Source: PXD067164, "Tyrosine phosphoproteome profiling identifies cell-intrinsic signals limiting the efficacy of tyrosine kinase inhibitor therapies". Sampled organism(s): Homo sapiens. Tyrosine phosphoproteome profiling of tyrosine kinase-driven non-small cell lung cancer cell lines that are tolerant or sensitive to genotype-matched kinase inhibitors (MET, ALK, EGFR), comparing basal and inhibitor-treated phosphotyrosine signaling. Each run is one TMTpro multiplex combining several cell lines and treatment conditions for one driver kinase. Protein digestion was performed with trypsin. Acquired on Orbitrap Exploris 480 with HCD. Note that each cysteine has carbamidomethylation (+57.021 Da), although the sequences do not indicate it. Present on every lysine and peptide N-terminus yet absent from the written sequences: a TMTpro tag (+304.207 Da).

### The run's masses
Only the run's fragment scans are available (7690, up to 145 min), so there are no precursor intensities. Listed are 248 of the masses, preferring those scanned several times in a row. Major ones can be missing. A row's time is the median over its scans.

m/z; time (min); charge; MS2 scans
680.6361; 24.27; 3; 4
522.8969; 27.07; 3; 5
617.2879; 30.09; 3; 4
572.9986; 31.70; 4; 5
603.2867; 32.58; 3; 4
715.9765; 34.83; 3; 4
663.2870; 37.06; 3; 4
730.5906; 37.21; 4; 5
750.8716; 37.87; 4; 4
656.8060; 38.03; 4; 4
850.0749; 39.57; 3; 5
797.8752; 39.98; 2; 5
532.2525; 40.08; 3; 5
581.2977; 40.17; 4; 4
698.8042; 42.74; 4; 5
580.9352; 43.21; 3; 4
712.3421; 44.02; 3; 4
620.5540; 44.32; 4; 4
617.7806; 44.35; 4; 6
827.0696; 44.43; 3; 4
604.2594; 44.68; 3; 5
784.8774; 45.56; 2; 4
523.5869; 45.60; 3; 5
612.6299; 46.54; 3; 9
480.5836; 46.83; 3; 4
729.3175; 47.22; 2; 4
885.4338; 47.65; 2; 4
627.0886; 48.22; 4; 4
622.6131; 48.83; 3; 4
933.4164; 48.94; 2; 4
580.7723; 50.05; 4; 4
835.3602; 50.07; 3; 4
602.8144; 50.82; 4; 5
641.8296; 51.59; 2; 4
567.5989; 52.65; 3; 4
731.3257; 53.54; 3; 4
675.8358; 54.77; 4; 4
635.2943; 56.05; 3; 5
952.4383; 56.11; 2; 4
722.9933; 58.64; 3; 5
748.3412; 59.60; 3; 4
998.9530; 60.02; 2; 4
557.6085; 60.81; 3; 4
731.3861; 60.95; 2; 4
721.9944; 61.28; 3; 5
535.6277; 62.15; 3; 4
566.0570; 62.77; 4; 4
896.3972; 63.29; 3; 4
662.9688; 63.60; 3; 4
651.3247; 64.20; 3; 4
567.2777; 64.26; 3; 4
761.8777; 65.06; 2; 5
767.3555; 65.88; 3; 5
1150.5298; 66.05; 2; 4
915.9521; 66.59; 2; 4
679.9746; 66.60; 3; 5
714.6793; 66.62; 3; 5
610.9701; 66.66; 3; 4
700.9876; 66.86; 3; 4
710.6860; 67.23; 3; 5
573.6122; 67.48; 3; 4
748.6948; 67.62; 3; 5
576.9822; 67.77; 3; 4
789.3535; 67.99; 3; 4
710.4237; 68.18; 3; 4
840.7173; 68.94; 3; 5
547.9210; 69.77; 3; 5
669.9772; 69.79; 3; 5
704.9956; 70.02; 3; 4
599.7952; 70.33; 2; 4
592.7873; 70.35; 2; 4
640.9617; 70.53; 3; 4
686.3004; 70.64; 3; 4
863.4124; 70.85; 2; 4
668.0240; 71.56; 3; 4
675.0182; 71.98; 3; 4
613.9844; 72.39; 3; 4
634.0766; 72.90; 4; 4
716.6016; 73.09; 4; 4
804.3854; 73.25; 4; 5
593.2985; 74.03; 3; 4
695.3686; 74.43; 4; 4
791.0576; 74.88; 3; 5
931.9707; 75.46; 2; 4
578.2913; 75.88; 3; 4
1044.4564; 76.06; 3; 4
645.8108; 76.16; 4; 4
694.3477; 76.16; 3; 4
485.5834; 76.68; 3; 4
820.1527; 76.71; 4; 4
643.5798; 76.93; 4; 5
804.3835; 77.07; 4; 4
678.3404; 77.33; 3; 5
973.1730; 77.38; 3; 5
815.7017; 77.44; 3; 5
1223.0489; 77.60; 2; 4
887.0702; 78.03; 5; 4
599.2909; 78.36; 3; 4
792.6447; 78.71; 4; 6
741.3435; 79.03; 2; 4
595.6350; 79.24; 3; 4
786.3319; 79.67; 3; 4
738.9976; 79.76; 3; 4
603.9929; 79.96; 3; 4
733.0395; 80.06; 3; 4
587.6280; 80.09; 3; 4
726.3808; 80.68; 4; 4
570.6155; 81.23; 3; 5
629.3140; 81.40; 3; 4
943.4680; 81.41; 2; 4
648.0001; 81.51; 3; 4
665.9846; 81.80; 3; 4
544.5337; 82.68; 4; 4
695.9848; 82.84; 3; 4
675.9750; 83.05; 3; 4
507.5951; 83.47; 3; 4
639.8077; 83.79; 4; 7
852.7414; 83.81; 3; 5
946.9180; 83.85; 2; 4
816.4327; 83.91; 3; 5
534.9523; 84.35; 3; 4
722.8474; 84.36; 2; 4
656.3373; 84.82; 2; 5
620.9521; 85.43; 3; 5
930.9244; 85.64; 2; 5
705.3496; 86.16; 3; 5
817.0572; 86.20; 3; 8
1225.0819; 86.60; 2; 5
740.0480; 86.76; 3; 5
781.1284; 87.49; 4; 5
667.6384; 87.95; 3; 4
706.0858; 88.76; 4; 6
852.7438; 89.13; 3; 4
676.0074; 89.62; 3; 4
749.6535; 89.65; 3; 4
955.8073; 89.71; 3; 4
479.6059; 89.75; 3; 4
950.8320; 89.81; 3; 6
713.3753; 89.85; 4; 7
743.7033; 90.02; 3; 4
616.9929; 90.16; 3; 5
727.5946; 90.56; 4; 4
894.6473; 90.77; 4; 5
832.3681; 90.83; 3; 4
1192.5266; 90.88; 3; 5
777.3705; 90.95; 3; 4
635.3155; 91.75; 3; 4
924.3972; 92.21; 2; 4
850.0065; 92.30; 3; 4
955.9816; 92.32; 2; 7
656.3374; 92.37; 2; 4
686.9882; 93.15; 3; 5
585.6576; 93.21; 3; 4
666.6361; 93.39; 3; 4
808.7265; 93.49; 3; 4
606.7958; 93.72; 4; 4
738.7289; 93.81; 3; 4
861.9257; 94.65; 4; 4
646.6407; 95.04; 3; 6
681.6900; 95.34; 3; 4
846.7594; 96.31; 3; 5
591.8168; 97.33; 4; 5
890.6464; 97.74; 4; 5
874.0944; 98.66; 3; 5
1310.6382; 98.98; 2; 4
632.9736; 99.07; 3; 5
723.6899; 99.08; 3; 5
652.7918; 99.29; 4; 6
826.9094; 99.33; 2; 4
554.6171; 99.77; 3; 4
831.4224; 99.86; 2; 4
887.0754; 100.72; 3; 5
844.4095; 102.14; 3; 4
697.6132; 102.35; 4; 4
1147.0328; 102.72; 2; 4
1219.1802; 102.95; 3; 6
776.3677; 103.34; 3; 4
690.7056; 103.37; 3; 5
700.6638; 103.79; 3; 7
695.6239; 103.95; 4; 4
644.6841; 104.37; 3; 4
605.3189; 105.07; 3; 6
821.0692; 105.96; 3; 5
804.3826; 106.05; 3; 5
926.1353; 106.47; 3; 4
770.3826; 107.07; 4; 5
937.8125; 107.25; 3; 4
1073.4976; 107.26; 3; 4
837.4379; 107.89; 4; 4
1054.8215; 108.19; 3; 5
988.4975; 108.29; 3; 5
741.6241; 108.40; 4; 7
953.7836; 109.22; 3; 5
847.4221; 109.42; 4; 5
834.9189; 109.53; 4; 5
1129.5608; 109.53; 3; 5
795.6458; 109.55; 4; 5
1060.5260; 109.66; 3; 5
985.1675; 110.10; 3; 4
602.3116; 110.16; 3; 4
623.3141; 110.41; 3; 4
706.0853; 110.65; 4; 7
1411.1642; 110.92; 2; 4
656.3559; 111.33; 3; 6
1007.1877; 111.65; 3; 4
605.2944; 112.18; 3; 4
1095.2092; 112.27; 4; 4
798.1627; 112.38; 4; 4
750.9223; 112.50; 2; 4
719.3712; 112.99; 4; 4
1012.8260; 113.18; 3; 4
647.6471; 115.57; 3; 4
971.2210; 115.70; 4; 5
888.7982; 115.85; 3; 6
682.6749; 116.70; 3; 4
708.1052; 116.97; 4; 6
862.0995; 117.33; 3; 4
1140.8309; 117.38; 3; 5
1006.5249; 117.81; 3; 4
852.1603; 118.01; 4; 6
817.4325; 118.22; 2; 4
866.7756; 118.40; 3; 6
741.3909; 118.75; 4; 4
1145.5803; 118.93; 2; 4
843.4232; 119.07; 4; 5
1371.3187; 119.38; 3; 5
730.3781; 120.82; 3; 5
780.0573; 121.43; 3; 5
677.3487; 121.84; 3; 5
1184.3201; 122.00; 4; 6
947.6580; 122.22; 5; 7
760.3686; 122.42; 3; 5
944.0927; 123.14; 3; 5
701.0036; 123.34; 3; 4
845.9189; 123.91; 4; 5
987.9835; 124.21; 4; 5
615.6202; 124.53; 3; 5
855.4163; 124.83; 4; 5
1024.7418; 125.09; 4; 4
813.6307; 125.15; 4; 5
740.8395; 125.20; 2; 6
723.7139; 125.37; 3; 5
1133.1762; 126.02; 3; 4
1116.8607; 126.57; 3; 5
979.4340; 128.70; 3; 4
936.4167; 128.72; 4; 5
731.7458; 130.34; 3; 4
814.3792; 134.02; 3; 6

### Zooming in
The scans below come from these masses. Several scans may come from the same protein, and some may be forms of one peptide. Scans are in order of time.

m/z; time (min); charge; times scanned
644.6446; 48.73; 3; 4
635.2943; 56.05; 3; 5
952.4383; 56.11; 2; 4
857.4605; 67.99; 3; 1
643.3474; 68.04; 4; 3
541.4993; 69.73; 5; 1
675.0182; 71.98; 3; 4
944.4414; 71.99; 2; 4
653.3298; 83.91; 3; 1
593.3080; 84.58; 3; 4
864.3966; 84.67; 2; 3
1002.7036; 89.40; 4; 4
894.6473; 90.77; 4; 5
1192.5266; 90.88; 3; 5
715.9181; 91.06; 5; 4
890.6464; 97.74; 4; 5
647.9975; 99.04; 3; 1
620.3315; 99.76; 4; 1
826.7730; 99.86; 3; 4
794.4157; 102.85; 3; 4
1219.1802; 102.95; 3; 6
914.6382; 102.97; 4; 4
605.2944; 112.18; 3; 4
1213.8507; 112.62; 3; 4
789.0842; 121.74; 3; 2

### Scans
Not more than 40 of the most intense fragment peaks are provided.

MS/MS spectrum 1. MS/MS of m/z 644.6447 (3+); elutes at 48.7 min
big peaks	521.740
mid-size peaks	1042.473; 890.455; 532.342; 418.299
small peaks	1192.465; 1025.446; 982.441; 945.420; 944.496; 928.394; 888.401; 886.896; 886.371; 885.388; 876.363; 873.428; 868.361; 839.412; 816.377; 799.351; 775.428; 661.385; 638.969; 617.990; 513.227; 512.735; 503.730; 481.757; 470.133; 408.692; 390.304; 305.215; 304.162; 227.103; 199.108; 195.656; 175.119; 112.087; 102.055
Assignment: INENDPEY(+79.97)IRER
How sure: high
Source protein: Gamma-adducin (ADD3, Q9UEY8)
Explained peaks:
175.119  y(1)
304.162  y(2)
816.377  y(5)
408.692  y(5)(2+)
945.420  y(6)
1042.473  y(7)
521.740  y(7)(2+)
418.299  b(1)
532.342  b(2)
661.385  b(3)
775.428  b(4)
890.455  b(5)
799.351  y(5)-NH3
928.394  y(6)-NH3
1025.446  y(7)-NH3
512.735  y(7)-H2O(2+)
513.227  y(7)-NH3(2+)
873.428  b(5)-NH3
390.304  a(1)
638.969  precursor-NH3(3+)
199.108  internal PE-CO
227.103  internal PE
470.133  internal PEY(+79.97)
868.361  internal PEY(+79.97)IRE
102.055  E immonium
112.087  R-NH3 immonium
305.215  tag ion

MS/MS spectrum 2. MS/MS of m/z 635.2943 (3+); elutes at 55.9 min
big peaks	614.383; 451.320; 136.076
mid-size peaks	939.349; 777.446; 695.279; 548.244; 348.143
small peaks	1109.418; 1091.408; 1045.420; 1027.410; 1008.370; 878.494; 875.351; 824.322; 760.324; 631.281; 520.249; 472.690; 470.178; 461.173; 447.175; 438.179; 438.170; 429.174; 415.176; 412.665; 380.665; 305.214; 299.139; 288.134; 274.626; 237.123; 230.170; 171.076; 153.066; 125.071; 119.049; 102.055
Assignment: Y(+79.97)M(+15.99)EDSTYYK
How sure: high
Source protein: Focal adhesion kinase 1 (PTK2, Q05397)
Explained peaks:
451.320  y(1)
614.383  y(2)
777.446  y(3)
878.494  y(4)
548.244  b(1)
695.279  b(2)
824.322  b(3)
939.349  b(4)
631.281  b(2)-CH4SO
760.324  b(3)-CH4SO
875.351  b(4)-CH4SO
1008.370  b(5)-H2O
1109.418  b(6)-H2O
520.249  a(1)
102.055  E immonium
136.076  Y immonium
305.214  tag ion

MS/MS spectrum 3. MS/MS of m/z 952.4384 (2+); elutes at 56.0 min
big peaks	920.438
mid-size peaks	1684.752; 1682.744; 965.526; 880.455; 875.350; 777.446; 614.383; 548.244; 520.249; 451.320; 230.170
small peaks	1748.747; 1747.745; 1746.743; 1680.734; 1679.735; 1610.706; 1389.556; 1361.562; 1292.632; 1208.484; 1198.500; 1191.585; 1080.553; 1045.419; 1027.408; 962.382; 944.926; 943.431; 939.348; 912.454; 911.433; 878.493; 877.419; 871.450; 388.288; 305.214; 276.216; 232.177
Same neutral mass as scan 2, at another charge and at about the same time. Recurring here: that scan's b(1), b(4), y(1), y(2), y(3) and y(4).
Assignment: Y(+79.97)M(+15.99)EDSTYYK
How sure: high
Source protein: Focal adhesion kinase 1 (PTK2, Q05397)
Explained peaks:
451.320  y(1)
614.383  y(2)
777.446  y(3)
878.493  y(4)
965.526  y(5)
1080.553  y(6)
548.244  b(1)
939.348  b(4)
1191.585  y(7)-H2O
1292.632  y(8)-CH4SO
875.350  b(4)-CH4SO
962.382  b(5)-CH4SO
1389.556  b(8)-CH4SO
520.249  a(1)
920.438  precursor-CH4SO(2+)
943.431  precursor-H2O(2+)
305.214  tag ion

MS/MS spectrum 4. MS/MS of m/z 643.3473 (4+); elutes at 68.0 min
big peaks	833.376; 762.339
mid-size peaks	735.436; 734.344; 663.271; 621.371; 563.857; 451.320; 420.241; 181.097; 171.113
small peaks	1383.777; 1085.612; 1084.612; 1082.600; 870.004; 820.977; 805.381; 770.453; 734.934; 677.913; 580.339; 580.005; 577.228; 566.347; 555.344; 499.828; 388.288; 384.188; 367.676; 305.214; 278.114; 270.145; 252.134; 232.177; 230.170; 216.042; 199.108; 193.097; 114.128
Assignment: DY(+79.97)VAPTANLDQKDK
How sure: high
Source protein: Staphylococcal nuclease domain-containing protein 1 (SND1, Q7KZF4)
Explained peaks:
451.320  y(1)
566.347  y(2)
499.828  y(3)(2+)
563.857  y(4)(2+)
621.371  y(5)(2+)
677.913  y(6)(2+)
734.934  y(7)(2+)
770.453  y(8)(2+)
820.977  y(9)(2+)
580.005  y(10)(3+)
420.241  b(1)
663.271  b(2)
762.339  b(3)
833.376  b(4)
555.344  y(4)-NH3(2+)
734.344  a(3)
805.381  a(4)
171.113  internal VA
181.097  internal PT-H2O
199.108  internal PT
252.134  internal APT-H2O
270.145  internal APT
384.188  internal PTAN
216.042  Y(ph) immonium
305.214  tag ion
580.339  y(10)(3+)+i
735.436  y(7)(2+)+i

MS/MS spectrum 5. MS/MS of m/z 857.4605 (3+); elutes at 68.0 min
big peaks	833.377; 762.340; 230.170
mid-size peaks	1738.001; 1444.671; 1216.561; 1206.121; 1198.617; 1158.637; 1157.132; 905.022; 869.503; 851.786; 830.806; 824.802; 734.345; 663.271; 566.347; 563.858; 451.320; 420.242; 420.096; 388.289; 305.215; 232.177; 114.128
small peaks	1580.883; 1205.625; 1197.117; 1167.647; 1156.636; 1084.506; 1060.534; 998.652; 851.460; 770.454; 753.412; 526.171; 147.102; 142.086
Same neutral mass as scan 4, at another charge and at about the same time. Shared peaks include scan 4's b(1), b(2), b(3), b(4), y(1), y(2), y(4)(2+) and y(8)(2+).
Assignment: DY(+79.97)VAPTANLDQKDK
How sure: high
Source protein: Staphylococcal nuclease domain-containing protein 1 (SND1, Q7KZF4)
Explained peaks:
451.320  y(1)
566.347  y(2)
998.652  y(3)
563.858  y(4)(2+)
770.454  y(8)(2+)
1738.001  y(10)
869.503  y(10)(2+)
905.022  y(11)(2+)
420.242  b(1)
663.271  b(2)
762.340  b(3)
833.377  b(4)
1216.561  b(8)
1444.671  b(10)
1060.534  b(13)(2+)
1084.506  b(7)-H2O
734.345  a(3)
824.802  precursor-H3PO4(3+)
851.460  precursor-H2O(3+)
851.786  precursor-NH3(3+)
305.215  tag ion

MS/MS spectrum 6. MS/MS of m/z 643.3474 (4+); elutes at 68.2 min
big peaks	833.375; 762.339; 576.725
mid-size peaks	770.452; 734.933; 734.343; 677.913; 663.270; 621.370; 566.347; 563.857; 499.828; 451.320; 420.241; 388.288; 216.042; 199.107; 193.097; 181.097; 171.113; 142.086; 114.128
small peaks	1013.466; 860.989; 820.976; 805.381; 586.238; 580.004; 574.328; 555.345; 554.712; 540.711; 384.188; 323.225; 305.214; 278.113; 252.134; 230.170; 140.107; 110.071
Same precursor as scan 4 and at about the same time. Shared peaks include that scan's y(3)(2+), y(4)(2+), y(5)(2+), y(6)(2+), y(7)(2+), y(8)(2+), y(9)(2+) and y(10)(3+).
Assignment: DY(+79.97)VAPTANLDQKDK
How sure: high
Source protein: Staphylococcal nuclease domain-containing protein 1 (SND1, Q7KZF4)
Explained peaks:
451.320  y(1)
566.347  y(2)
499.828  y(3)(2+)
563.857  y(4)(2+)
621.370  y(5)(2+)
677.913  y(6)(2+)
734.933  y(7)(2+)
770.452  y(8)(2+)
820.976  y(9)(2+)
580.004  y(10)(3+)
420.241  b(1)
663.270  b(2)
762.339  b(3)
833.375  b(4)
555.345  y(4)-NH3(2+)
860.989  y(10)-NH3(2+)
1013.466  b(6)-H2O
734.343  a(3)
805.381  a(4)
171.113  internal VA
181.097  internal PT-H2O
199.107  internal PT
384.188  internal PTAN
216.042  Y(ph) immonium
305.214  tag ion

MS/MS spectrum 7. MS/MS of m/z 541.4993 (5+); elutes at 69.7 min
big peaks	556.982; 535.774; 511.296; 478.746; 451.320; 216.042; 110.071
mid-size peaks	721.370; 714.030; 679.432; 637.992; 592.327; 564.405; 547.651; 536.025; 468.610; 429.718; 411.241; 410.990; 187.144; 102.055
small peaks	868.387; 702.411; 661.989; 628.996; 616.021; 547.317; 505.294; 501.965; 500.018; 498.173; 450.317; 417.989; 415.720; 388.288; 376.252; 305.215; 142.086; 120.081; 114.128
Assignment: ASEEHLKQHY(+79.97)IDLK
How sure: high
Source protein: Putative nucleoside diphosphate kinase (NME2P1, O60361) (or a close relative)
Explained peaks:
451.320  y(1)
564.405  y(2)
679.432  y(3)
616.021  y(9)(3+)
376.252  b(1)
592.327  b(3)
721.370  b(4)
429.718  b(5)(2+)
702.411  b(7)(2+)
468.610  b(7)(3+)
511.296  b(8)(3+)
556.982  b(9)(3+)
637.992  b(10)(3+)
714.030  b(12)(3+)
102.055  E immonium
110.071  H immonium
216.042  Y(ph) immonium
305.215  tag ion

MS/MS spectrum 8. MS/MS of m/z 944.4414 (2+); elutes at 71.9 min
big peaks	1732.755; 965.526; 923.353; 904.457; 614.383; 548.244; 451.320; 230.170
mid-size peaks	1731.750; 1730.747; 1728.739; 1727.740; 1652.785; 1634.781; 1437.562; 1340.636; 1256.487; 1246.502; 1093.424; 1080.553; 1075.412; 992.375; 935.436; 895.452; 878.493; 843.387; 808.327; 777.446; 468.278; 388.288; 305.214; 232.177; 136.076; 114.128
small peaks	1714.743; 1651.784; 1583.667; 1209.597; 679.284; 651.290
Relative to scan 2, this peptide measures about 15.99 Da lighter. Shared peaks include that scan's b(1), y(1), y(2), y(3) and y(4). Shifted by that mass: scan 2's b(2) to 679.284, b(3) to 808.327, b(4) to 923.353.
Assignment: Y(+79.97)MEDSTYYK
How sure: high
Source protein: Focal adhesion kinase 1 (PTK2, Q05397)
Explained peaks:
451.320  y(1)
614.383  y(2)
777.446  y(3)
878.493  y(4)
965.526  y(5)
1080.553  y(6)
1209.597  y(7)
1340.636  y(8)
548.244  b(1)
679.284  b(2)
808.327  b(3)
923.353  b(4)
1437.562  b(8)
992.375  b(5)-H2O
1093.424  b(6)-H2O
1256.487  b(7)-H2O
651.290  a(2)
895.452  precursor-H3PO4(2+)
935.436  precursor-H2O(2+)
136.076  Y immonium
305.214  tag ion

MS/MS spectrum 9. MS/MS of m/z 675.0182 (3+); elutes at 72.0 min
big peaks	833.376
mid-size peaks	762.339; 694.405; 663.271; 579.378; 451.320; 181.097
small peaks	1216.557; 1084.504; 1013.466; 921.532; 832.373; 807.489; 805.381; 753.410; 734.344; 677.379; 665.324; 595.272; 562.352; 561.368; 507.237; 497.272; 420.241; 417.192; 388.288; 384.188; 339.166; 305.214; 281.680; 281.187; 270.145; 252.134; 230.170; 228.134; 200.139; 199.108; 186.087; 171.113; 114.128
Compared with scan 5, the neutral mass is about 547.33 Da lighter. Recurring here: that scan's b(1), b(2), b(3), b(4), b(8) and y(1).
Assignment: DY(+79.97)VAPTANLDQK
How sure: high
Source protein: Staphylococcal nuclease domain-containing protein 1 (SND1, Q7KZF4)
Explained peaks:
451.320  y(1)
579.378  y(2)
694.405  y(3)
807.489  y(4)
921.532  y(5)
420.241  b(1)
663.271  b(2)
762.339  b(3)
833.376  b(4)
1216.557  b(8)
561.368  y(2)-H2O
562.352  y(2)-NH3
281.680  y(2)-NH3(2+)
677.379  y(3)-NH3
1013.466  b(6)-H2O
1084.504  b(7)-H2O
734.344  a(3)
805.381  a(4)
171.113  internal VA
181.097  internal PT-H2O
186.087  internal AN
199.108  internal PT
200.139  internal NL-CO
228.134  internal NL
252.134  internal APT-H2O
270.145  internal APT
384.188  internal PTAN
497.272  internal PTANL
305.214  tag ion

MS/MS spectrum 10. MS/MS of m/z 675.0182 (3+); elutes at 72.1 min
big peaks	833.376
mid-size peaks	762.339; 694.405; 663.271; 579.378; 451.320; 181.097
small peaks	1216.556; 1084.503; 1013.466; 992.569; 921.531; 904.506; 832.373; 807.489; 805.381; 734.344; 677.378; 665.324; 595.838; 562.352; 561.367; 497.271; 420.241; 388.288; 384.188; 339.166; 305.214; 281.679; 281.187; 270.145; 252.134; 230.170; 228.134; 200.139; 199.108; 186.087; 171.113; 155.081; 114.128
Same precursor as scan 9 and at about the same time. Recurring here: that scan's b(3), b(4), b(8), y(1), y(2), y(3), y(4) and y(5).
Assignment: DY(+79.97)VAPTANLDQK
How sure: high
Source protein: Staphylococcal nuclease domain-containing protein 1 (SND1, Q7KZF4)
Explained peaks:
451.320  y(1)
579.378  y(2)
694.405  y(3)
807.489  y(4)
921.531  y(5)
992.569  y(6)
595.838  y(8)(2+)
420.241  b(1)
663.271  b(2)
762.339  b(3)
833.376  b(4)
1216.556  b(8)
561.367  y(2)-H2O
562.352  y(2)-NH3
281.679  y(2)-NH3(2+)
677.378  y(3)-NH3
904.506  y(5)-NH3
1013.466  b(6)-H2O
1084.503  b(7)-H2O
734.344  a(3)
805.381  a(4)
171.113  internal VA
181.097  internal PT-H2O
186.087  internal AN
199.108  internal PT
200.139  internal NL-CO
228.134  internal NL
252.134  internal APT-H2O
270.145  internal APT
384.188  internal PTAN
497.271  internal PTANL
305.214  tag ion

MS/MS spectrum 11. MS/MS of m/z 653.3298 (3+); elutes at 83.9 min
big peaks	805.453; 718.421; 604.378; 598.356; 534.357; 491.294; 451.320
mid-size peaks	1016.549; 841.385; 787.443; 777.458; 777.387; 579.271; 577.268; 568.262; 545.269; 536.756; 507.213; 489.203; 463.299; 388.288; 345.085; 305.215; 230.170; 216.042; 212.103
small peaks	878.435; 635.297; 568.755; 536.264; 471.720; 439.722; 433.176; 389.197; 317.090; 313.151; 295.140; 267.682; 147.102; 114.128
Assignment: WLNSPNTY(+79.97)M(+15.99)K
How sure: high
Source protein: Gamma-adducin (ADD3, Q9UEY8)
Explained peaks:
451.320  y(1)
598.356  y(2)
841.385  y(3)
471.720  y(4)(2+)
577.268  y(6)(2+)
491.294  b(1)
604.378  b(2)
718.421  b(3)
805.453  b(4)
1016.549  b(6)
534.357  y(2)-CH4SO
777.387  y(3)-CH4SO
878.435  y(4)-CH4SO
439.722  y(4)-CH4SO(2+)
545.269  y(6)-CH4SO(2+)
568.262  y(6)-H2O(2+)
568.755  y(6)-NH3(2+)
787.443  b(4)-H2O
463.299  a(1)
777.458  a(4)
212.103  internal PN
295.140  internal PNT-H2O
313.151  internal PNT
317.090  internal TY(+79.97)-CO
345.085  internal TY(+79.97)
216.042  Y(ph) immonium
305.215  tag ion

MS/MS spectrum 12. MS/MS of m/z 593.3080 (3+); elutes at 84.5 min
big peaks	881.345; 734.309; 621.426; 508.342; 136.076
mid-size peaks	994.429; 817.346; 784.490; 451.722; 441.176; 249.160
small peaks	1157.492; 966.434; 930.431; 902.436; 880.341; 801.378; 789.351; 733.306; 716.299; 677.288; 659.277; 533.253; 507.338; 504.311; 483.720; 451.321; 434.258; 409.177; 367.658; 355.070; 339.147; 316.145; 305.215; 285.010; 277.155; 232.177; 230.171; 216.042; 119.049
Assignment: EY(+79.97)GM(+15.99)IYLGK
How sure: high
Source protein: Staphylococcal nuclease domain-containing protein 1 (SND1, Q7KZF4)
Explained peaks:
451.321  y(1)
508.342  y(2)
621.426  y(3)
784.490  y(4)
434.258  b(1)
677.288  b(2)
734.309  b(3)
881.345  b(4)
994.429  b(5)
1157.492  b(6)
659.277  b(2)-H2O
716.299  b(3)-H2O
817.346  b(4)-CH4SO
930.431  b(5)-CH4SO
966.434  a(5)
249.160  internal IY-CO
277.155  internal IY
136.076  Y immonium
216.042  Y(ph) immonium
305.215  tag ion

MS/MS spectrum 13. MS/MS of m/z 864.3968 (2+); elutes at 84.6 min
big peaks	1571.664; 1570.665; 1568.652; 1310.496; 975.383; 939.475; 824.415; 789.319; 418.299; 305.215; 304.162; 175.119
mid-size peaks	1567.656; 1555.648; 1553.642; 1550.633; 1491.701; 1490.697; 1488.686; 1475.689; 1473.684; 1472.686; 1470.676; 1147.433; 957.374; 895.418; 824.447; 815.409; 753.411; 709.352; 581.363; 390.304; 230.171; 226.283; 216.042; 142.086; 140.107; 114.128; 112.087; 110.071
Assignment: LYGDADY(+79.97)LEER
How sure: high
Source protein: CTP synthase 1 (CTPS1, P17812)
Explained peaks:
175.119  y(1)
304.162  y(2)
789.319  y(5)
975.383  y(7)
1147.433  y(9)
1310.496  y(10)
418.299  b(1)
581.363  b(2)
753.411  b(4)
824.447  b(5)
939.475  b(6)
957.374  y(7)-H2O
390.304  a(1)
815.409  precursor-H3PO4(2+)
112.087  R-NH3 immonium
216.042  Y(ph) immonium
305.215  tag ion

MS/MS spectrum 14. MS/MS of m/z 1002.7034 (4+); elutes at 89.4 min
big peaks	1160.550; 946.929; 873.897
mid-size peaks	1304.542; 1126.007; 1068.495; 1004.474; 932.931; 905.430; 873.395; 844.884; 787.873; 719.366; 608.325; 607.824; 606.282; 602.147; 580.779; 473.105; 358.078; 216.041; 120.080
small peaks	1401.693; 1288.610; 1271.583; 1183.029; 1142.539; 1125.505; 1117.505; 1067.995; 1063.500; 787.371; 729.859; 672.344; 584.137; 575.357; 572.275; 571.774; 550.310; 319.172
Assignment: GGRPQVAEDEDDDGFIEDNY(+79.97)IQPGTGELGTEGSR
How sure: high
Source protein: Type III endosome membrane protein TEMP (C1orf210, Q8IVY1)
Explained peaks:
319.172  y(3)
606.282  y(6)
719.366  y(7)
905.430  y(9)
1063.500  y(11)
1160.550  y(12)
580.779  y(12)(2+)
1288.610  y(13)
1401.693  y(14)
575.357  b(3)
550.310  b(8)(2+)
607.824  b(9)(2+)
672.344  b(10)(2+)
729.859  b(11)(2+)
787.371  b(12)(2+)
844.884  b(13)(2+)
873.395  b(14)(2+)
946.929  b(15)(2+)
1067.995  b(17)(2+)
1125.505  b(18)(2+)
1142.539  y(12)-H2O
571.774  y(12)-H2O(2+)
1271.583  y(13)-NH3
358.078  internal NY(+79.97)
473.105  internal DNY(+79.97)
602.147  internal EDNY(+79.97)
120.080  F immonium
216.041  Y(ph) immonium
572.275  y(12)-H2O(2+)+i
608.325  b(9)(2+)+i
787.873  b(12)(2+)+i
873.897  b(14)(2+)+i
1068.495  b(17)(2+)+i
1126.007  b(18)(2+)+i

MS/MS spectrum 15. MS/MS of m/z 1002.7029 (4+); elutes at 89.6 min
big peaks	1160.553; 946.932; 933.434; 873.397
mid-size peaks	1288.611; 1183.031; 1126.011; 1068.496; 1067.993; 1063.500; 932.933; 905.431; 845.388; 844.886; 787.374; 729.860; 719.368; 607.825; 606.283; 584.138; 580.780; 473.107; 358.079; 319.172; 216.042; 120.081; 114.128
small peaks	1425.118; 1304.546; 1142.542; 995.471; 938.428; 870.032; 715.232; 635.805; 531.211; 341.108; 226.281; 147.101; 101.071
Same precursor as scan 14 and at about the same time. Shared peaks include that scan's y(3), y(6), y(7), y(9), y(11), y(12), y(12)(2+) and y(13).
Assignment: GGRPQVAEDEDDDGFIEDNY(+79.97)IQPGTGELGTEGSR
How sure: fairly high
Source protein: Type III endosome membrane protein TEMP (C1orf210, Q8IVY1)
Explained peaks:
319.172  y(3)
606.283  y(6)
719.368  y(7)
905.431  y(9)
1063.500  y(11)
1160.553  y(12)
580.780  y(12)(2+)
1288.611  y(13)
607.825  b(9)(2+)
729.860  b(11)(2+)
787.374  b(12)(2+)
844.886  b(13)(2+)
873.397  b(14)(2+)
946.932  b(15)(2+)
1067.993  b(17)(2+)
1142.542  y(12)-H2O
635.805  y(13)-H2O(2+)
358.079  internal NY(+79.97)
473.107  internal DNY(+79.97)
101.071  Q immonium
120.081  F immonium
216.042  Y(ph) immonium
845.388  b(13)(2+)+i
1068.496  b(17)(2+)+i

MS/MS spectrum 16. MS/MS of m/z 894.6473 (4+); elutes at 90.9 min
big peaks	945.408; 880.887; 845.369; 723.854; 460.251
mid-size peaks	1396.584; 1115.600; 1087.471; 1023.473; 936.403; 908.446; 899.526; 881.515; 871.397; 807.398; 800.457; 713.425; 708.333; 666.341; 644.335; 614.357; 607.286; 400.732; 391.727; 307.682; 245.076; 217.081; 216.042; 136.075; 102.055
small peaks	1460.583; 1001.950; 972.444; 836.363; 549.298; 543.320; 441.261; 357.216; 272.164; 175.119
Assignment: THAVSVSETDDY(+79.97)AEIIDEEDTYTM(+15.99)PSTR
How sure: high
Source protein: Focal adhesion kinase 1 (PTK2, Q05397)
Explained peaks:
175.119  y(1)
460.251  y(4)
607.286  y(5)
708.333  y(6)
871.397  y(7)
972.444  y(8)
1087.471  y(9)
1460.583  y(12)
543.320  b(2)
272.164  b(2)(2+)
614.357  b(3)
307.682  b(3)(2+)
713.425  b(4)
357.216  b(4)(2+)
800.457  b(5)
400.732  b(5)(2+)
899.526  b(6)
1115.600  b(8)
666.341  b(10)(2+)
723.854  b(11)(2+)
845.369  b(12)(2+)
880.887  b(13)(2+)
945.408  b(14)(2+)
1001.950  b(15)(2+)
644.335  y(6)-CH4SO
807.398  y(7)-CH4SO
908.446  y(8)-CH4SO
1023.473  y(9)-CH4SO
1396.584  y(12)-CH4SO
391.727  b(5)-H2O(2+)
881.515  b(6)-H2O
441.261  b(6)-H2O(2+)
549.298  b(8)-H2O(2+)
836.363  b(12)-H2O(2+)
936.403  b(14)-H2O(2+)
217.081  internal SE
245.076  internal DE
102.055  E immonium
136.075  Y immonium
216.042  Y(ph) immonium

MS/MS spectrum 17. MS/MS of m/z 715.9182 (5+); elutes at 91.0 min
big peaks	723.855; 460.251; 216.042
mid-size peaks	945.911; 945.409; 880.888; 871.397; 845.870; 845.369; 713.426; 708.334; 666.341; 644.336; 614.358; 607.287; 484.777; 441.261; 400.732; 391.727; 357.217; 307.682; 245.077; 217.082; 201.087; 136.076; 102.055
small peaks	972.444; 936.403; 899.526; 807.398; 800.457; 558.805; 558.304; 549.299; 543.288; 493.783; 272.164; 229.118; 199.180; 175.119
The same neutral mass as scan 16, in a different charge state and at about the same time. Shared peaks include that scan's b(13)(2+), b(14)(2+), y(1), y(4), y(5), y(6), y(7) and y(8).
Assignment: THAVSVSETDDY(+79.97)AEIIDEEDTYTM(+15.99)PSTR
How sure: high
Source protein: Focal adhesion kinase 1 (PTK2, Q05397)
Explained peaks:
175.119  y(1)
460.251  y(4)
607.287  y(5)
708.334  y(6)
871.397  y(7)
972.444  y(8)
272.164  b(2)(2+)
614.358  b(3)
307.682  b(3)(2+)
713.426  b(4)
357.217  b(4)(2+)
800.457  b(5)
400.732  b(5)(2+)
899.526  b(6)
493.783  b(7)(2+)
558.304  b(8)(2+)
666.341  b(10)(2+)
723.855  b(11)(2+)
845.369  b(12)(2+)
880.888  b(13)(2+)
945.409  b(14)(2+)
543.288  y(5)-CH4SO
644.336  y(6)-CH4SO
807.398  y(7)-CH4SO
391.727  b(5)-H2O(2+)
441.261  b(6)-H2O(2+)
484.777  b(7)-H2O(2+)
549.299  b(8)-H2O(2+)
936.403  b(14)-H2O(2+)
201.087  internal AE
217.082  internal SE
229.118  internal ID
245.077  internal DE
102.055  E immonium
136.076  Y immonium
216.042  Y(ph) immonium
558.805  b(8)(2+)+i
845.870  b(12)(2+)+i
945.911  b(14)(2+)+i

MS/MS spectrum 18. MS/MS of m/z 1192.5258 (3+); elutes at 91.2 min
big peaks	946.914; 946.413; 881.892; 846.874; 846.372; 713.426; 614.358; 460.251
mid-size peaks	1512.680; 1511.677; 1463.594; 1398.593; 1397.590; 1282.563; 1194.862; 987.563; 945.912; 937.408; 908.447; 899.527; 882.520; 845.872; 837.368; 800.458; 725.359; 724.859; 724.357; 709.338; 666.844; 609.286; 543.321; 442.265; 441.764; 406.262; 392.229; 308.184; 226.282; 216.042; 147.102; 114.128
Assignment: THAVSVSETDDY(+79.97)AEIIDEEDTYTM(+15.99)PSTR
How sure: low
Other possibilities: THAVSVSETDDYAEIIDEEDTY(+79.97)TM(+15.99)PSTR (low)
The doubt is over which residue is modified.
Source protein: Focal adhesion kinase 1 (PTK2, Q05397), if the peptide is right
Explained peaks (first sequence):
460.251  y(4)
406.262  b(1)
543.321  b(2)
614.358  b(3)
713.426  b(4)
800.458  b(5)
899.527  b(6)
908.447  y(8)-CH4SO
216.042  Y(ph) immonium

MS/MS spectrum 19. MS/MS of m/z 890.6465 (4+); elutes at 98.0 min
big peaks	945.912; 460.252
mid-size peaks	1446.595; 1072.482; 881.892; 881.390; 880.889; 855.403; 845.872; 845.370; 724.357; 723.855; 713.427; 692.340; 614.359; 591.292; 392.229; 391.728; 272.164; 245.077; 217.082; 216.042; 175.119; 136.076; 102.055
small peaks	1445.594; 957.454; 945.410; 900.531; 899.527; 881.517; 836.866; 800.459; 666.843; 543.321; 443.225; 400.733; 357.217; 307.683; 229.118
Relative to scan 17, the neutral mass is about 16.00 Da lighter. Shared peaks include scan 17's b(5)(2+), b(6), b(11)(2+), b(12)(2+), b(13)(2+), b(14)(2+), y(1) and y(4). Shifted by that mass: scan 17's y(5) to 591.292, y(6) to 692.340, y(7) to 855.403.
Assignment: THAVSVSETDDY(+79.97)AEIIDEEDTYTMPSTR
How sure: high
Source protein: Focal adhesion kinase 1 (PTK2, Q05397)
Explained peaks:
175.119  y(1)
460.252  y(4)
591.292  y(5)
692.340  y(6)
855.403  y(7)
543.321  b(2)
272.164  b(2)(2+)
614.359  b(3)
307.683  b(3)(2+)
713.427  b(4)
357.217  b(4)(2+)
800.459  b(5)
400.733  b(5)(2+)
899.527  b(6)
723.855  b(11)(2+)
845.370  b(12)(2+)
880.889  b(13)(2+)
945.410  b(14)(2+)
443.225  y(4)-NH3
391.728  b(5)-H2O(2+)
881.517  b(6)-H2O
217.082  internal SE
229.118  internal ID
245.077  internal DE
102.055  E immonium
136.076  Y immonium
216.042  Y(ph) immonium
392.229  b(5)-H2O(2+)+i
724.357  b(11)(2+)+i
845.872  b(12)(2+)+i
881.390  b(13)(2+)+i
881.892  b(13)(2+)+2i
900.531  b(6)+i

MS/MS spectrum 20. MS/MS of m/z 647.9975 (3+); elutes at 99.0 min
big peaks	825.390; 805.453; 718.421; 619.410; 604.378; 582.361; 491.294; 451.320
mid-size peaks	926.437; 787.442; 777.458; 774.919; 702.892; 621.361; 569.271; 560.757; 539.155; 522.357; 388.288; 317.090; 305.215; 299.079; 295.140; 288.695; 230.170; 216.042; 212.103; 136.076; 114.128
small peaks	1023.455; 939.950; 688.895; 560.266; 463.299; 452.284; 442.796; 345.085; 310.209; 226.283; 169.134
Relative to scan 11, this peptide measures about 16.00 Da lighter. Shared peaks include scan 11's b(1), b(2), b(3), b(4) and y(1). Shifted by that mass, divided by the ion's charge: that scan's y(2) to 582.361, y(3) to 825.390, y(6)(2+) to 569.271.
Assignment: WLNSPNTY(+79.97)MK
How sure: high
Source protein: Gamma-adducin (ADD3, Q9UEY8)
Explained peaks:
451.320  y(1)
582.361  y(2)
825.390  y(3)
926.437  y(4)
569.271  y(6)(2+)
491.294  b(1)
604.378  b(2)
718.421  b(3)
805.453  b(4)
1023.455  y(5)-NH3
560.266  y(6)-H2O(2+)
560.757  y(6)-NH3(2+)
787.442  b(4)-H2O
463.299  a(1)
777.458  a(4)
212.103  internal PN
317.090  internal TY(+79.97)-CO
345.085  internal TY(+79.97)
136.076  Y immonium
216.042  Y(ph) immonium
305.215  tag ion

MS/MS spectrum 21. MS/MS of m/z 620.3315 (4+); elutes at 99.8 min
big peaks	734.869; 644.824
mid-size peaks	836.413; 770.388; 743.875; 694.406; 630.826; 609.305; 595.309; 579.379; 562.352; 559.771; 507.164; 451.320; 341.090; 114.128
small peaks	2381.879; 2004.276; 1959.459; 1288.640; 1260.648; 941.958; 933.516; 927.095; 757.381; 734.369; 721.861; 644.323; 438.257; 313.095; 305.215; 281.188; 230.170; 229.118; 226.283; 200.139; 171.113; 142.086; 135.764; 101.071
Against scan 9, the neutral mass is about 455.26 Da heavier. Recurring here: that scan's y(1), y(2) and y(3). Moved by the same mass: scan 9's b(4) to 1288.640 (b(7) here).
Assignment: IWRDY(+79.97)VAPTANLDQK
How sure: high
Source protein: Staphylococcal nuclease domain-containing protein 1 (SND1, Q7KZF4)
Explained peaks:
451.320  y(1)
579.379  y(2)
694.406  y(3)
438.257  b(4)(2+)
559.771  b(5)(2+)
609.305  b(6)(2+)
1288.640  b(7)
644.824  b(7)(2+)
743.875  b(9)(2+)
836.413  b(11)(2+)
562.352  y(2)-NH3
734.869  b(9)-H2O(2+)
770.388  b(10)-H2O(2+)
941.958  b(13)-NH3(2+)
1260.648  a(7)
171.113  internal VA
229.118  internal LD
101.071  Q immonium
305.215  tag ion

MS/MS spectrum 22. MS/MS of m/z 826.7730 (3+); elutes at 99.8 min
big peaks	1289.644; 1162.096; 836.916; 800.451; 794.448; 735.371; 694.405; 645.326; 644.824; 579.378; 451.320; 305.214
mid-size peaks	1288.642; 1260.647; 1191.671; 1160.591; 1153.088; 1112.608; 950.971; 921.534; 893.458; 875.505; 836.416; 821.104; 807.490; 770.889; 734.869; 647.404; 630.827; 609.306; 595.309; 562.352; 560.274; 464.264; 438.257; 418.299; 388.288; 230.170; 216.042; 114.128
The same neutral mass as scan 21, in a different charge state and at about the same time. Recurring here: that scan's b(4)(2+), b(6)(2+), b(7), b(7)(2+), b(11)(2+), y(1), y(2) and y(3).
Assignment: IWRDY(+79.97)VAPTANLDQK
How sure: high
Source protein: Staphylococcal nuclease domain-containing protein 1 (SND1, Q7KZF4)
Explained peaks:
451.320  y(1)
579.378  y(2)
694.405  y(3)
807.490  y(4)
921.534  y(5)
418.299  b(1)
875.505  b(4)
438.257  b(4)(2+)
609.306  b(6)(2+)
1288.642  b(7)
644.824  b(7)(2+)
836.416  b(11)(2+)
562.352  y(2)-NH3
734.869  b(9)-H2O(2+)
1260.647  a(7)
821.104  precursor-NH3(3+)
216.042  Y(ph) immonium
305.214  tag ion
645.326  b(7)(2+)+i
1289.644  b(7)+i

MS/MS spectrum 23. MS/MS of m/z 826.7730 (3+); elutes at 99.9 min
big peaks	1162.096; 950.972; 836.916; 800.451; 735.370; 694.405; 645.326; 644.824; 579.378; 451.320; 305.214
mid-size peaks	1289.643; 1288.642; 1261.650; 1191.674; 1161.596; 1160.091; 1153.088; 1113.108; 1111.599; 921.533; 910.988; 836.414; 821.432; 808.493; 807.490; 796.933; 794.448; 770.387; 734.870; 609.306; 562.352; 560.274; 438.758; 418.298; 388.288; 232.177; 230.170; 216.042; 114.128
The same precursor as scan 22 and at about the same time. The peaks in common include that scan's b(7), b(7)(2+), b(11)(2+), y(1), y(2), y(3), y(4) and y(5).
Assignment: IWRDY(+79.97)VAPTANLDQK
How sure: high
Source protein: Staphylococcal nuclease domain-containing protein 1 (SND1, Q7KZF4)
Explained peaks:
451.320  y(1)
579.378  y(2)
694.405  y(3)
807.490  y(4)
921.533  y(5)
418.298  b(1)
609.306  b(6)(2+)
1288.642  b(7)
644.824  b(7)(2+)
836.414  b(11)(2+)
562.352  y(2)-NH3
734.870  b(9)-H2O(2+)
770.387  b(10)-H2O(2+)
216.042  Y(ph) immonium
305.214  tag ion
645.326  b(7)(2+)+i
808.493  y(4)+i
836.916  b(11)(2+)+i
1289.643  b(7)+i

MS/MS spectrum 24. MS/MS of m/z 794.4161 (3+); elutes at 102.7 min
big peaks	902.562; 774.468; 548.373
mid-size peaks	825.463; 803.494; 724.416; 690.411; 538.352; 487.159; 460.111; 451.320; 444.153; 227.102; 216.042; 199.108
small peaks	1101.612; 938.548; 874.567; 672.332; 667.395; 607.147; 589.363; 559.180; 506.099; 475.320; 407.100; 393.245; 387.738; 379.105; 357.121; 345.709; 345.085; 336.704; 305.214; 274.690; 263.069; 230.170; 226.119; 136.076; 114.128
Assignment: GINTLVTY(+79.97)DM(+15.99)VPEPK
How sure: fairly high
Source protein: Cytochrome c oxidase subunit 5A, mitochondrial (COX5A, P20674)
Explained peaks:
451.320  y(1)
548.373  y(2)
274.690  y(2)(2+)
774.468  y(4)
387.738  y(4)(2+)
475.320  b(2)
589.363  b(3)
690.411  b(4)
803.494  b(5)
902.562  b(6)
874.567  a(6)
199.108  internal PE-CO
227.102  internal PE
263.069  internal DM(+15.99)
345.085  internal TY(+79.97)
444.153  internal VTY(+79.97)
460.111  internal TY(+79.97)D
506.099  internal Y(+79.97)DM(+15.99)
559.180  internal VTY(+79.97)D
607.147  internal TY(+79.97)DM(+15.99)
136.076  Y immonium
216.042  Y(ph) immonium
305.214  tag ion

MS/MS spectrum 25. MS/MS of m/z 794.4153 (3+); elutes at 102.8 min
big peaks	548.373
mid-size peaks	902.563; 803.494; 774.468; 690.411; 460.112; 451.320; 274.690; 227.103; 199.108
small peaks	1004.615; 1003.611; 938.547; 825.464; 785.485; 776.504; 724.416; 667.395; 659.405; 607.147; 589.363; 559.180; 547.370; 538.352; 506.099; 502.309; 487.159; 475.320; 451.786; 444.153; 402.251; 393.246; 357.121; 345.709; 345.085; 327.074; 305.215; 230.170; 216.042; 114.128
Same precursor as scan 24 and at about the same time. Shared peaks include scan 24's b(3), b(4), b(5), b(6), y(1), y(2), y(2)(2+) and y(4).
Assignment: GINTLVTY(+79.97)DM(+15.99)VPEPK
How sure: high
Source protein: Cytochrome c oxidase subunit 5A, mitochondrial (COX5A, P20674)
Explained peaks:
451.320  y(1)
548.373  y(2)
274.690  y(2)(2+)
774.468  y(4)
475.320  b(2)
589.363  b(3)
690.411  b(4)
803.494  b(5)
902.563  b(6)
1003.611  b(7)
659.405  y(3)-H2O
785.485  b(5)-H2O
199.108  internal PE-CO
227.103  internal PE
327.074  internal TY(+79.97)-H2O
345.085  internal TY(+79.97)
444.153  internal VTY(+79.97)
460.112  internal TY(+79.97)D
506.099  internal Y(+79.97)DM(+15.99)
559.180  internal VTY(+79.97)D
607.147  internal TY(+79.97)DM(+15.99)
216.042  Y(ph) immonium
305.215  tag ion

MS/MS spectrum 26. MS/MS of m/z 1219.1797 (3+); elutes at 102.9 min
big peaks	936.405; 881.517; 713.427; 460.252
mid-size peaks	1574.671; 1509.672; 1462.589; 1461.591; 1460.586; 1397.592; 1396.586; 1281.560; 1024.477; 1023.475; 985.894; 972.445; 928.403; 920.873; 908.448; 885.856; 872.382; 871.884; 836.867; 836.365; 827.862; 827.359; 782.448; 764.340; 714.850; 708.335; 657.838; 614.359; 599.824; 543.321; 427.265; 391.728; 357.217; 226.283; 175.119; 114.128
Compared with scan 16, this peptide measures about 79.96 Da heavier. Recurring here: scan 16's b(3), b(4), b(4)(2+), y(1), y(4), y(6), y(8) and y(12). Shifted by that mass, divided by the ion's charge: that scan's b(13)(2+) to 920.873.
Assignment: THAVS(+79.97)VSETDDY(+79.97)AEIIDEEDTYTM(+15.99)PSTR
How sure: fairly high
Other possibilities: THAVSVS(+79.97)ETDDY(+79.97)AEIIDEEDTYTM(+15.99)PSTR (very low); THAVSVSET(+79.97)DDY(+79.97)AEIIDEEDTYTM(+15.99)PSTR (very low)
The doubt is over which residue is modified.
Source protein: Focal adhesion kinase 1 (PTK2, Q05397)
Explained peaks (first sequence):
175.119  y(1)
460.252  y(4)
708.335  y(6)
972.445  y(8)
1460.586  y(12)
543.321  b(2)
614.359  b(3)
713.427  b(4)
357.217  b(4)(2+)
920.873  b(13)(2+)
908.448  y(8)-CH4SO
1023.475  y(9)-CH4SO
1281.560  y(11)-CH4SO
1396.586  y(12)-CH4SO
1509.672  y(13)-CH4SO
782.448  b(5)-H3PO4
391.728  b(5)-H3PO4(2+)
881.517  b(6)-H3PO4
599.824  b(9)-H3PO4(2+)
714.850  b(11)-H3PO4(2+)
836.365  b(12)-H3PO4(2+)
871.884  b(13)-H3PO4(2+)
936.405  b(14)-H3PO4(2+)
836.867  b(12)-H3PO4(2+)+i
872.382  b(13)-H3PO4(2+)+i
1024.477  y(9)-CH4SO+i
1397.592  y(12)-CH4SO+i
1461.591  y(12)+i
1462.589  y(12)+2i

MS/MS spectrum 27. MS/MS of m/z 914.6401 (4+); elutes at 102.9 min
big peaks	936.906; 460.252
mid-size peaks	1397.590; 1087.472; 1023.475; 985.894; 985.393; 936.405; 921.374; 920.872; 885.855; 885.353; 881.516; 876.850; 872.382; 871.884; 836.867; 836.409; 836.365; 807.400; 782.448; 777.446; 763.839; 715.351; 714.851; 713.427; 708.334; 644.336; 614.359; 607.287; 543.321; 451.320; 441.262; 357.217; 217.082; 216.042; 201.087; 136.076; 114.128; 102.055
Same neutral mass as scan 26, at another charge and at about the same time. Shared peaks include scan 26's b(2), b(3), b(4), b(4)(2+), b(13)(2+), y(4) and y(6).
Assignment: THAVS(+79.97)VSETDDY(+79.97)AEIIDEEDTYTM(+15.99)PSTR
How sure: medium
Other possibilities: THAVSVS(+79.97)ETDDY(+79.97)AEIIDEEDTYTM(+15.99)PSTR (very low); THAVSVSET(+79.97)DDY(+79.97)AEIIDEEDTYTM(+15.99)PSTR (very low)
The doubt is over which residue is modified.
Source protein: Focal adhesion kinase 1 (PTK2, Q05397)
Explained peaks (first sequence):
460.252  y(4)
607.287  y(5)
708.334  y(6)
1087.472  y(9)
543.321  b(2)
614.359  b(3)
713.427  b(4)
357.217  b(4)(2+)
763.839  b(11)(2+)
885.353  b(12)(2+)
920.872  b(13)(2+)
985.393  b(14)(2+)
644.336  y(6)-CH4SO
807.400  y(7)-CH4SO
1023.475  y(9)-CH4SO
782.448  b(5)-H3PO4
881.516  b(6)-H3PO4
441.262  b(6)-H3PO4(2+)
714.851  b(11)-H3PO4(2+)
836.365  b(12)-H3PO4(2+)
871.884  b(13)-H3PO4(2+)
936.405  b(14)-H3PO4(2+)
201.087  internal AE
217.082  internal SE
102.055  E immonium
136.076  Y immonium
216.042  Y(ph) immonium
715.351  b(11)-H3PO4(2+)+i
836.867  b(12)-H3PO4(2+)+i
872.382  b(13)-H3PO4(2+)+i
885.855  b(12)(2+)+i
921.374  b(13)(2+)+i
936.906  b(14)-H3PO4(2+)+i
985.894  b(14)(2+)+i

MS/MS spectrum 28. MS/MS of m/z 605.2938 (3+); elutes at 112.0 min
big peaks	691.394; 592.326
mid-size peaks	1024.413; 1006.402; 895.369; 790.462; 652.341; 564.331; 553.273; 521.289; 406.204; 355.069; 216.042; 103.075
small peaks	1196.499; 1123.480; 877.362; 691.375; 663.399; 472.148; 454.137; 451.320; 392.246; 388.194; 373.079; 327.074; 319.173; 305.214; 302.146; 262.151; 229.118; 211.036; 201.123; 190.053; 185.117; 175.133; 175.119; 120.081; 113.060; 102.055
Assignment: SEAVVEY(+79.97)VFSGSR
How sure: high
Source protein: Staphylococcal nuclease domain-containing protein 1 (SND1, Q7KZF4)
Explained peaks:
175.119  y(1)
262.151  y(2)
319.173  y(3)
406.204  y(4)
553.273  y(5)
652.341  y(6)
895.369  y(7)
1024.413  y(8)
1123.480  y(9)
392.246  b(1)
521.289  b(2)
592.326  b(3)
691.394  b(4)
790.462  b(5)
302.146  y(3)-NH3
388.194  y(4)-H2O
877.362  y(7)-H2O
1006.402  y(8)-H2O
564.331  a(3)
663.399  a(4)
201.123  internal VE-CO
229.118  internal VE
355.069  internal EY(+79.97)-H2O
373.079  internal EY(+79.97)
454.137  internal VEY(+79.97)-H2O
472.148  internal VEY(+79.97)
102.055  E immonium
120.081  F immonium
216.042  Y(ph) immonium
305.214  tag ion

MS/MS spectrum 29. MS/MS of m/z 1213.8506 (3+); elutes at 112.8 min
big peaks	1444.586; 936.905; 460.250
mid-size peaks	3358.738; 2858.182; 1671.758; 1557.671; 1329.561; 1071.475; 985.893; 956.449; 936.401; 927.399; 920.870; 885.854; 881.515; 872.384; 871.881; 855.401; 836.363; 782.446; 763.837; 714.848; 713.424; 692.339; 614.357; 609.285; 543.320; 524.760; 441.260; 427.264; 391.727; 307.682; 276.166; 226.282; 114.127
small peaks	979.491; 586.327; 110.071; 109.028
Relative to scan 19, this peptide measures about 79.97 Da heavier. Recurring here: scan 19's b(2), b(3), b(3)(2+), b(4), y(4), y(6) and y(7). Shifted by that mass, divided by the ion's charge: scan 19's b(6) to 979.491, b(11)(2+) to 763.837, b(13)(2+) to 920.870.
Assignment: THAVS(+79.97)VSETDDY(+79.97)AEIIDEEDTYTMPSTR
How sure: high
Source protein: Focal adhesion kinase 1 (PTK2, Q05397)
Explained peaks:
276.166  y(2)
460.250  y(4)
692.339  y(6)
855.401  y(7)
956.449  y(8)
1071.475  y(9)
1329.561  y(11)
1444.586  y(12)
1557.671  y(13)
543.320  b(2)
614.357  b(3)
307.682  b(3)(2+)
713.424  b(4)
979.491  b(6)
763.837  b(11)(2+)
920.870  b(13)(2+)
927.399  y(16)-NH3(2+)
782.446  b(5)-H3PO4
391.727  b(5)-H3PO4(2+)
881.515  b(6)-H3PO4
441.260  b(6)-H3PO4(2+)
524.760  b(7)-H2O(2+)
714.848  b(11)-H3PO4(2+)
836.363  b(12)-H3PO4(2+)
871.881  b(13)-H3PO4(2+)
936.401  b(14)-H3PO4(2+)
110.071  H immonium
872.384  b(13)-H3PO4(2+)+i
936.905  b(14)-H3PO4(2+)+i

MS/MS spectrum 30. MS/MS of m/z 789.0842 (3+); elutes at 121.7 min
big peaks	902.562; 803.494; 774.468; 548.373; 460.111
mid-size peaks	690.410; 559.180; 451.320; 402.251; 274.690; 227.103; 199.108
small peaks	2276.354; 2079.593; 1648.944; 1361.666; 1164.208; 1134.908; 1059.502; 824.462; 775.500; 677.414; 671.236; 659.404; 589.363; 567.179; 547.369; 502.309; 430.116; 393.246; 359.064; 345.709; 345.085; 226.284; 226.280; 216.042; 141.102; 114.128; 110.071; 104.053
Compared with scan 25, the neutral mass is about 15.99 Da lighter. Shared peaks include scan 25's b(3), b(4), b(5), b(6), y(1), y(2), y(2)(2+) and y(4).
Assignment: GINTLVTY(+79.97)DMVPEPK
How sure: high
Source protein: Cytochrome c oxidase subunit 5A, mitochondrial (COX5A, P20674)
Explained peaks:
451.320  y(1)
548.373  y(2)
274.690  y(2)(2+)
677.414  y(3)
774.468  y(4)
589.363  b(3)
690.410  b(4)
803.494  b(5)
902.562  b(6)
1361.666  b(9)
659.404  y(3)-H2O
775.500  a(5)
199.108  internal PE-CO
227.103  internal PE
345.085  internal TY(+79.97)
359.064  internal Y(+79.97)D
460.111  internal TY(+79.97)D
559.180  internal VTY(+79.97)D
104.053  M immonium
216.042  Y(ph) immonium

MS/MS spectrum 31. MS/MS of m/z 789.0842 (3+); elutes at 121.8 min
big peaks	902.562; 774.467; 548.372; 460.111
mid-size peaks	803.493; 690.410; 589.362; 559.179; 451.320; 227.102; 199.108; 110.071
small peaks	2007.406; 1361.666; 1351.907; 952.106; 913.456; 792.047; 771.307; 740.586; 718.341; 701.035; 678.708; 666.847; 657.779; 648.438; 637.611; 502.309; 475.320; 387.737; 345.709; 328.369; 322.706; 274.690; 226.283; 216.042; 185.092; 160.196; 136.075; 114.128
Same precursor as scan 30 and at about the same time. Shared peaks include that scan's b(4), b(5), b(6), b(9), y(1), y(2), y(2)(2+) and y(4).
Assignment: GINTLVTY(+79.97)DMVPEPK
How sure: high
Source protein: Cytochrome c oxidase subunit 5A, mitochondrial (COX5A, P20674)
Explained peaks:
451.320  y(1)
548.372  y(2)
274.690  y(2)(2+)
774.467  y(4)
387.737  y(4)(2+)
475.320  b(2)
589.362  b(3)
690.410  b(4)
803.493  b(5)
902.562  b(6)
1361.666  b(9)
199.108  internal PE-CO
227.102  internal PE
460.111  internal TY(+79.97)D
559.179  internal VTY(+79.97)D
136.075  Y immonium
216.042  Y(ph) immonium

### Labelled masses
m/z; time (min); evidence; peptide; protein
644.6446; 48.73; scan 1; INENDPEY(+79.97)IRER; ADD3
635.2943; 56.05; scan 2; Y(+79.97)M(+15.99)EDSTYYK; PTK2
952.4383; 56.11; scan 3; Y(+79.97)M(+15.99)EDSTYYK; PTK2
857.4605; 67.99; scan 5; DY(+79.97)VAPTANLDQKDK; SND1
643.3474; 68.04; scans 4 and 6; DY(+79.97)VAPTANLDQKDK; SND1
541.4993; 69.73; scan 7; ASEEHLKQHY(+79.97)IDLK; NME2P1 (or a close relative)
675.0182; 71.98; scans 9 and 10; DY(+79.97)VAPTANLDQK; SND1
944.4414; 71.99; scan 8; Y(+79.97)MEDSTYYK; PTK2
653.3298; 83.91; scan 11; WLNSPNTY(+79.97)M(+15.99)K; ADD3
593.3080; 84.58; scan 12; EY(+79.97)GM(+15.99)IYLGK; SND1
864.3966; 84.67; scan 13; LYGDADY(+79.97)LEER; CTPS1
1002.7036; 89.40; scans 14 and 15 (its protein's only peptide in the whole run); GGRPQVAEDEDDDGFIEDNY(+79.97)IQPGTGELGTEGSR; C1orf210 (rests on one peptide)
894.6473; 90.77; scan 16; THAVSVSETDDY(+79.97)AEIIDEEDTYTM(+15.99)PSTR; PTK2
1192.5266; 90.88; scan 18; THAVSVSETDDY(+79.97)AEIIDEEDTYTM(+15.99)PSTR (only a guess); PTK2, if the peptide is right
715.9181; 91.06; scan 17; THAVSVSETDDY(+79.97)AEIIDEEDTYTM(+15.99)PSTR; PTK2
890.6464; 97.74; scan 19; THAVSVSETDDY(+79.97)AEIIDEEDTYTMPSTR; PTK2
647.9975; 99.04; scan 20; WLNSPNTY(+79.97)MK; ADD3
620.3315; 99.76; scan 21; IWRDY(+79.97)VAPTANLDQK; SND1
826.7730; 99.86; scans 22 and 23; IWRDY(+79.97)VAPTANLDQK; SND1
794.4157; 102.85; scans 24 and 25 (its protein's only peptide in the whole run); GINTLVTY(+79.97)DM(+15.99)VPEPK; COX5A (rests on one peptide)
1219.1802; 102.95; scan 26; THAVS(+79.97)VSETDDY(+79.97)AEIIDEEDTYTM(+15.99)PSTR (site uncertain); PTK2
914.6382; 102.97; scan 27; THAVS(+79.97)VSETDDY(+79.97)AEIIDEEDTYTM(+15.99)PSTR (site uncertain); PTK2
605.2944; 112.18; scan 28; SEAVVEY(+79.97)VFSGSR; SND1
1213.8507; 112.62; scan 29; THAVS(+79.97)VSETDDY(+79.97)AEIIDEEDTYTMPSTR; PTK2
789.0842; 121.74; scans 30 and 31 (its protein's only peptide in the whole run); GINTLVTY(+79.97)DMVPEPK; COX5A (rests on one peptide)

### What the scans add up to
- Scans 1, 11 and 20: 2 peptides of Gamma-adducin (ADD3, Q9UEY8). These scans cover residues 28-39 and 439-448 of its 706 residues.
- Scans 2, 3, 8, 16, 17, 19, 26, 27 and 29: 2 peptides of Focal adhesion kinase 1 (PTK2, Q05397). These scans cover residues 386-413 and 570-578 of its 1052 residues. Scan 18 may belong here too.
- Scans 4, 5, 6, 9, 10, 12, 21, 22, 23 and 28: 5 peptides of Staphylococcal nuclease domain-containing protein 1 (SND1, Q7KZF4). These scans cover residues 108-116, 325-341 and 527-539 of its 910 residues.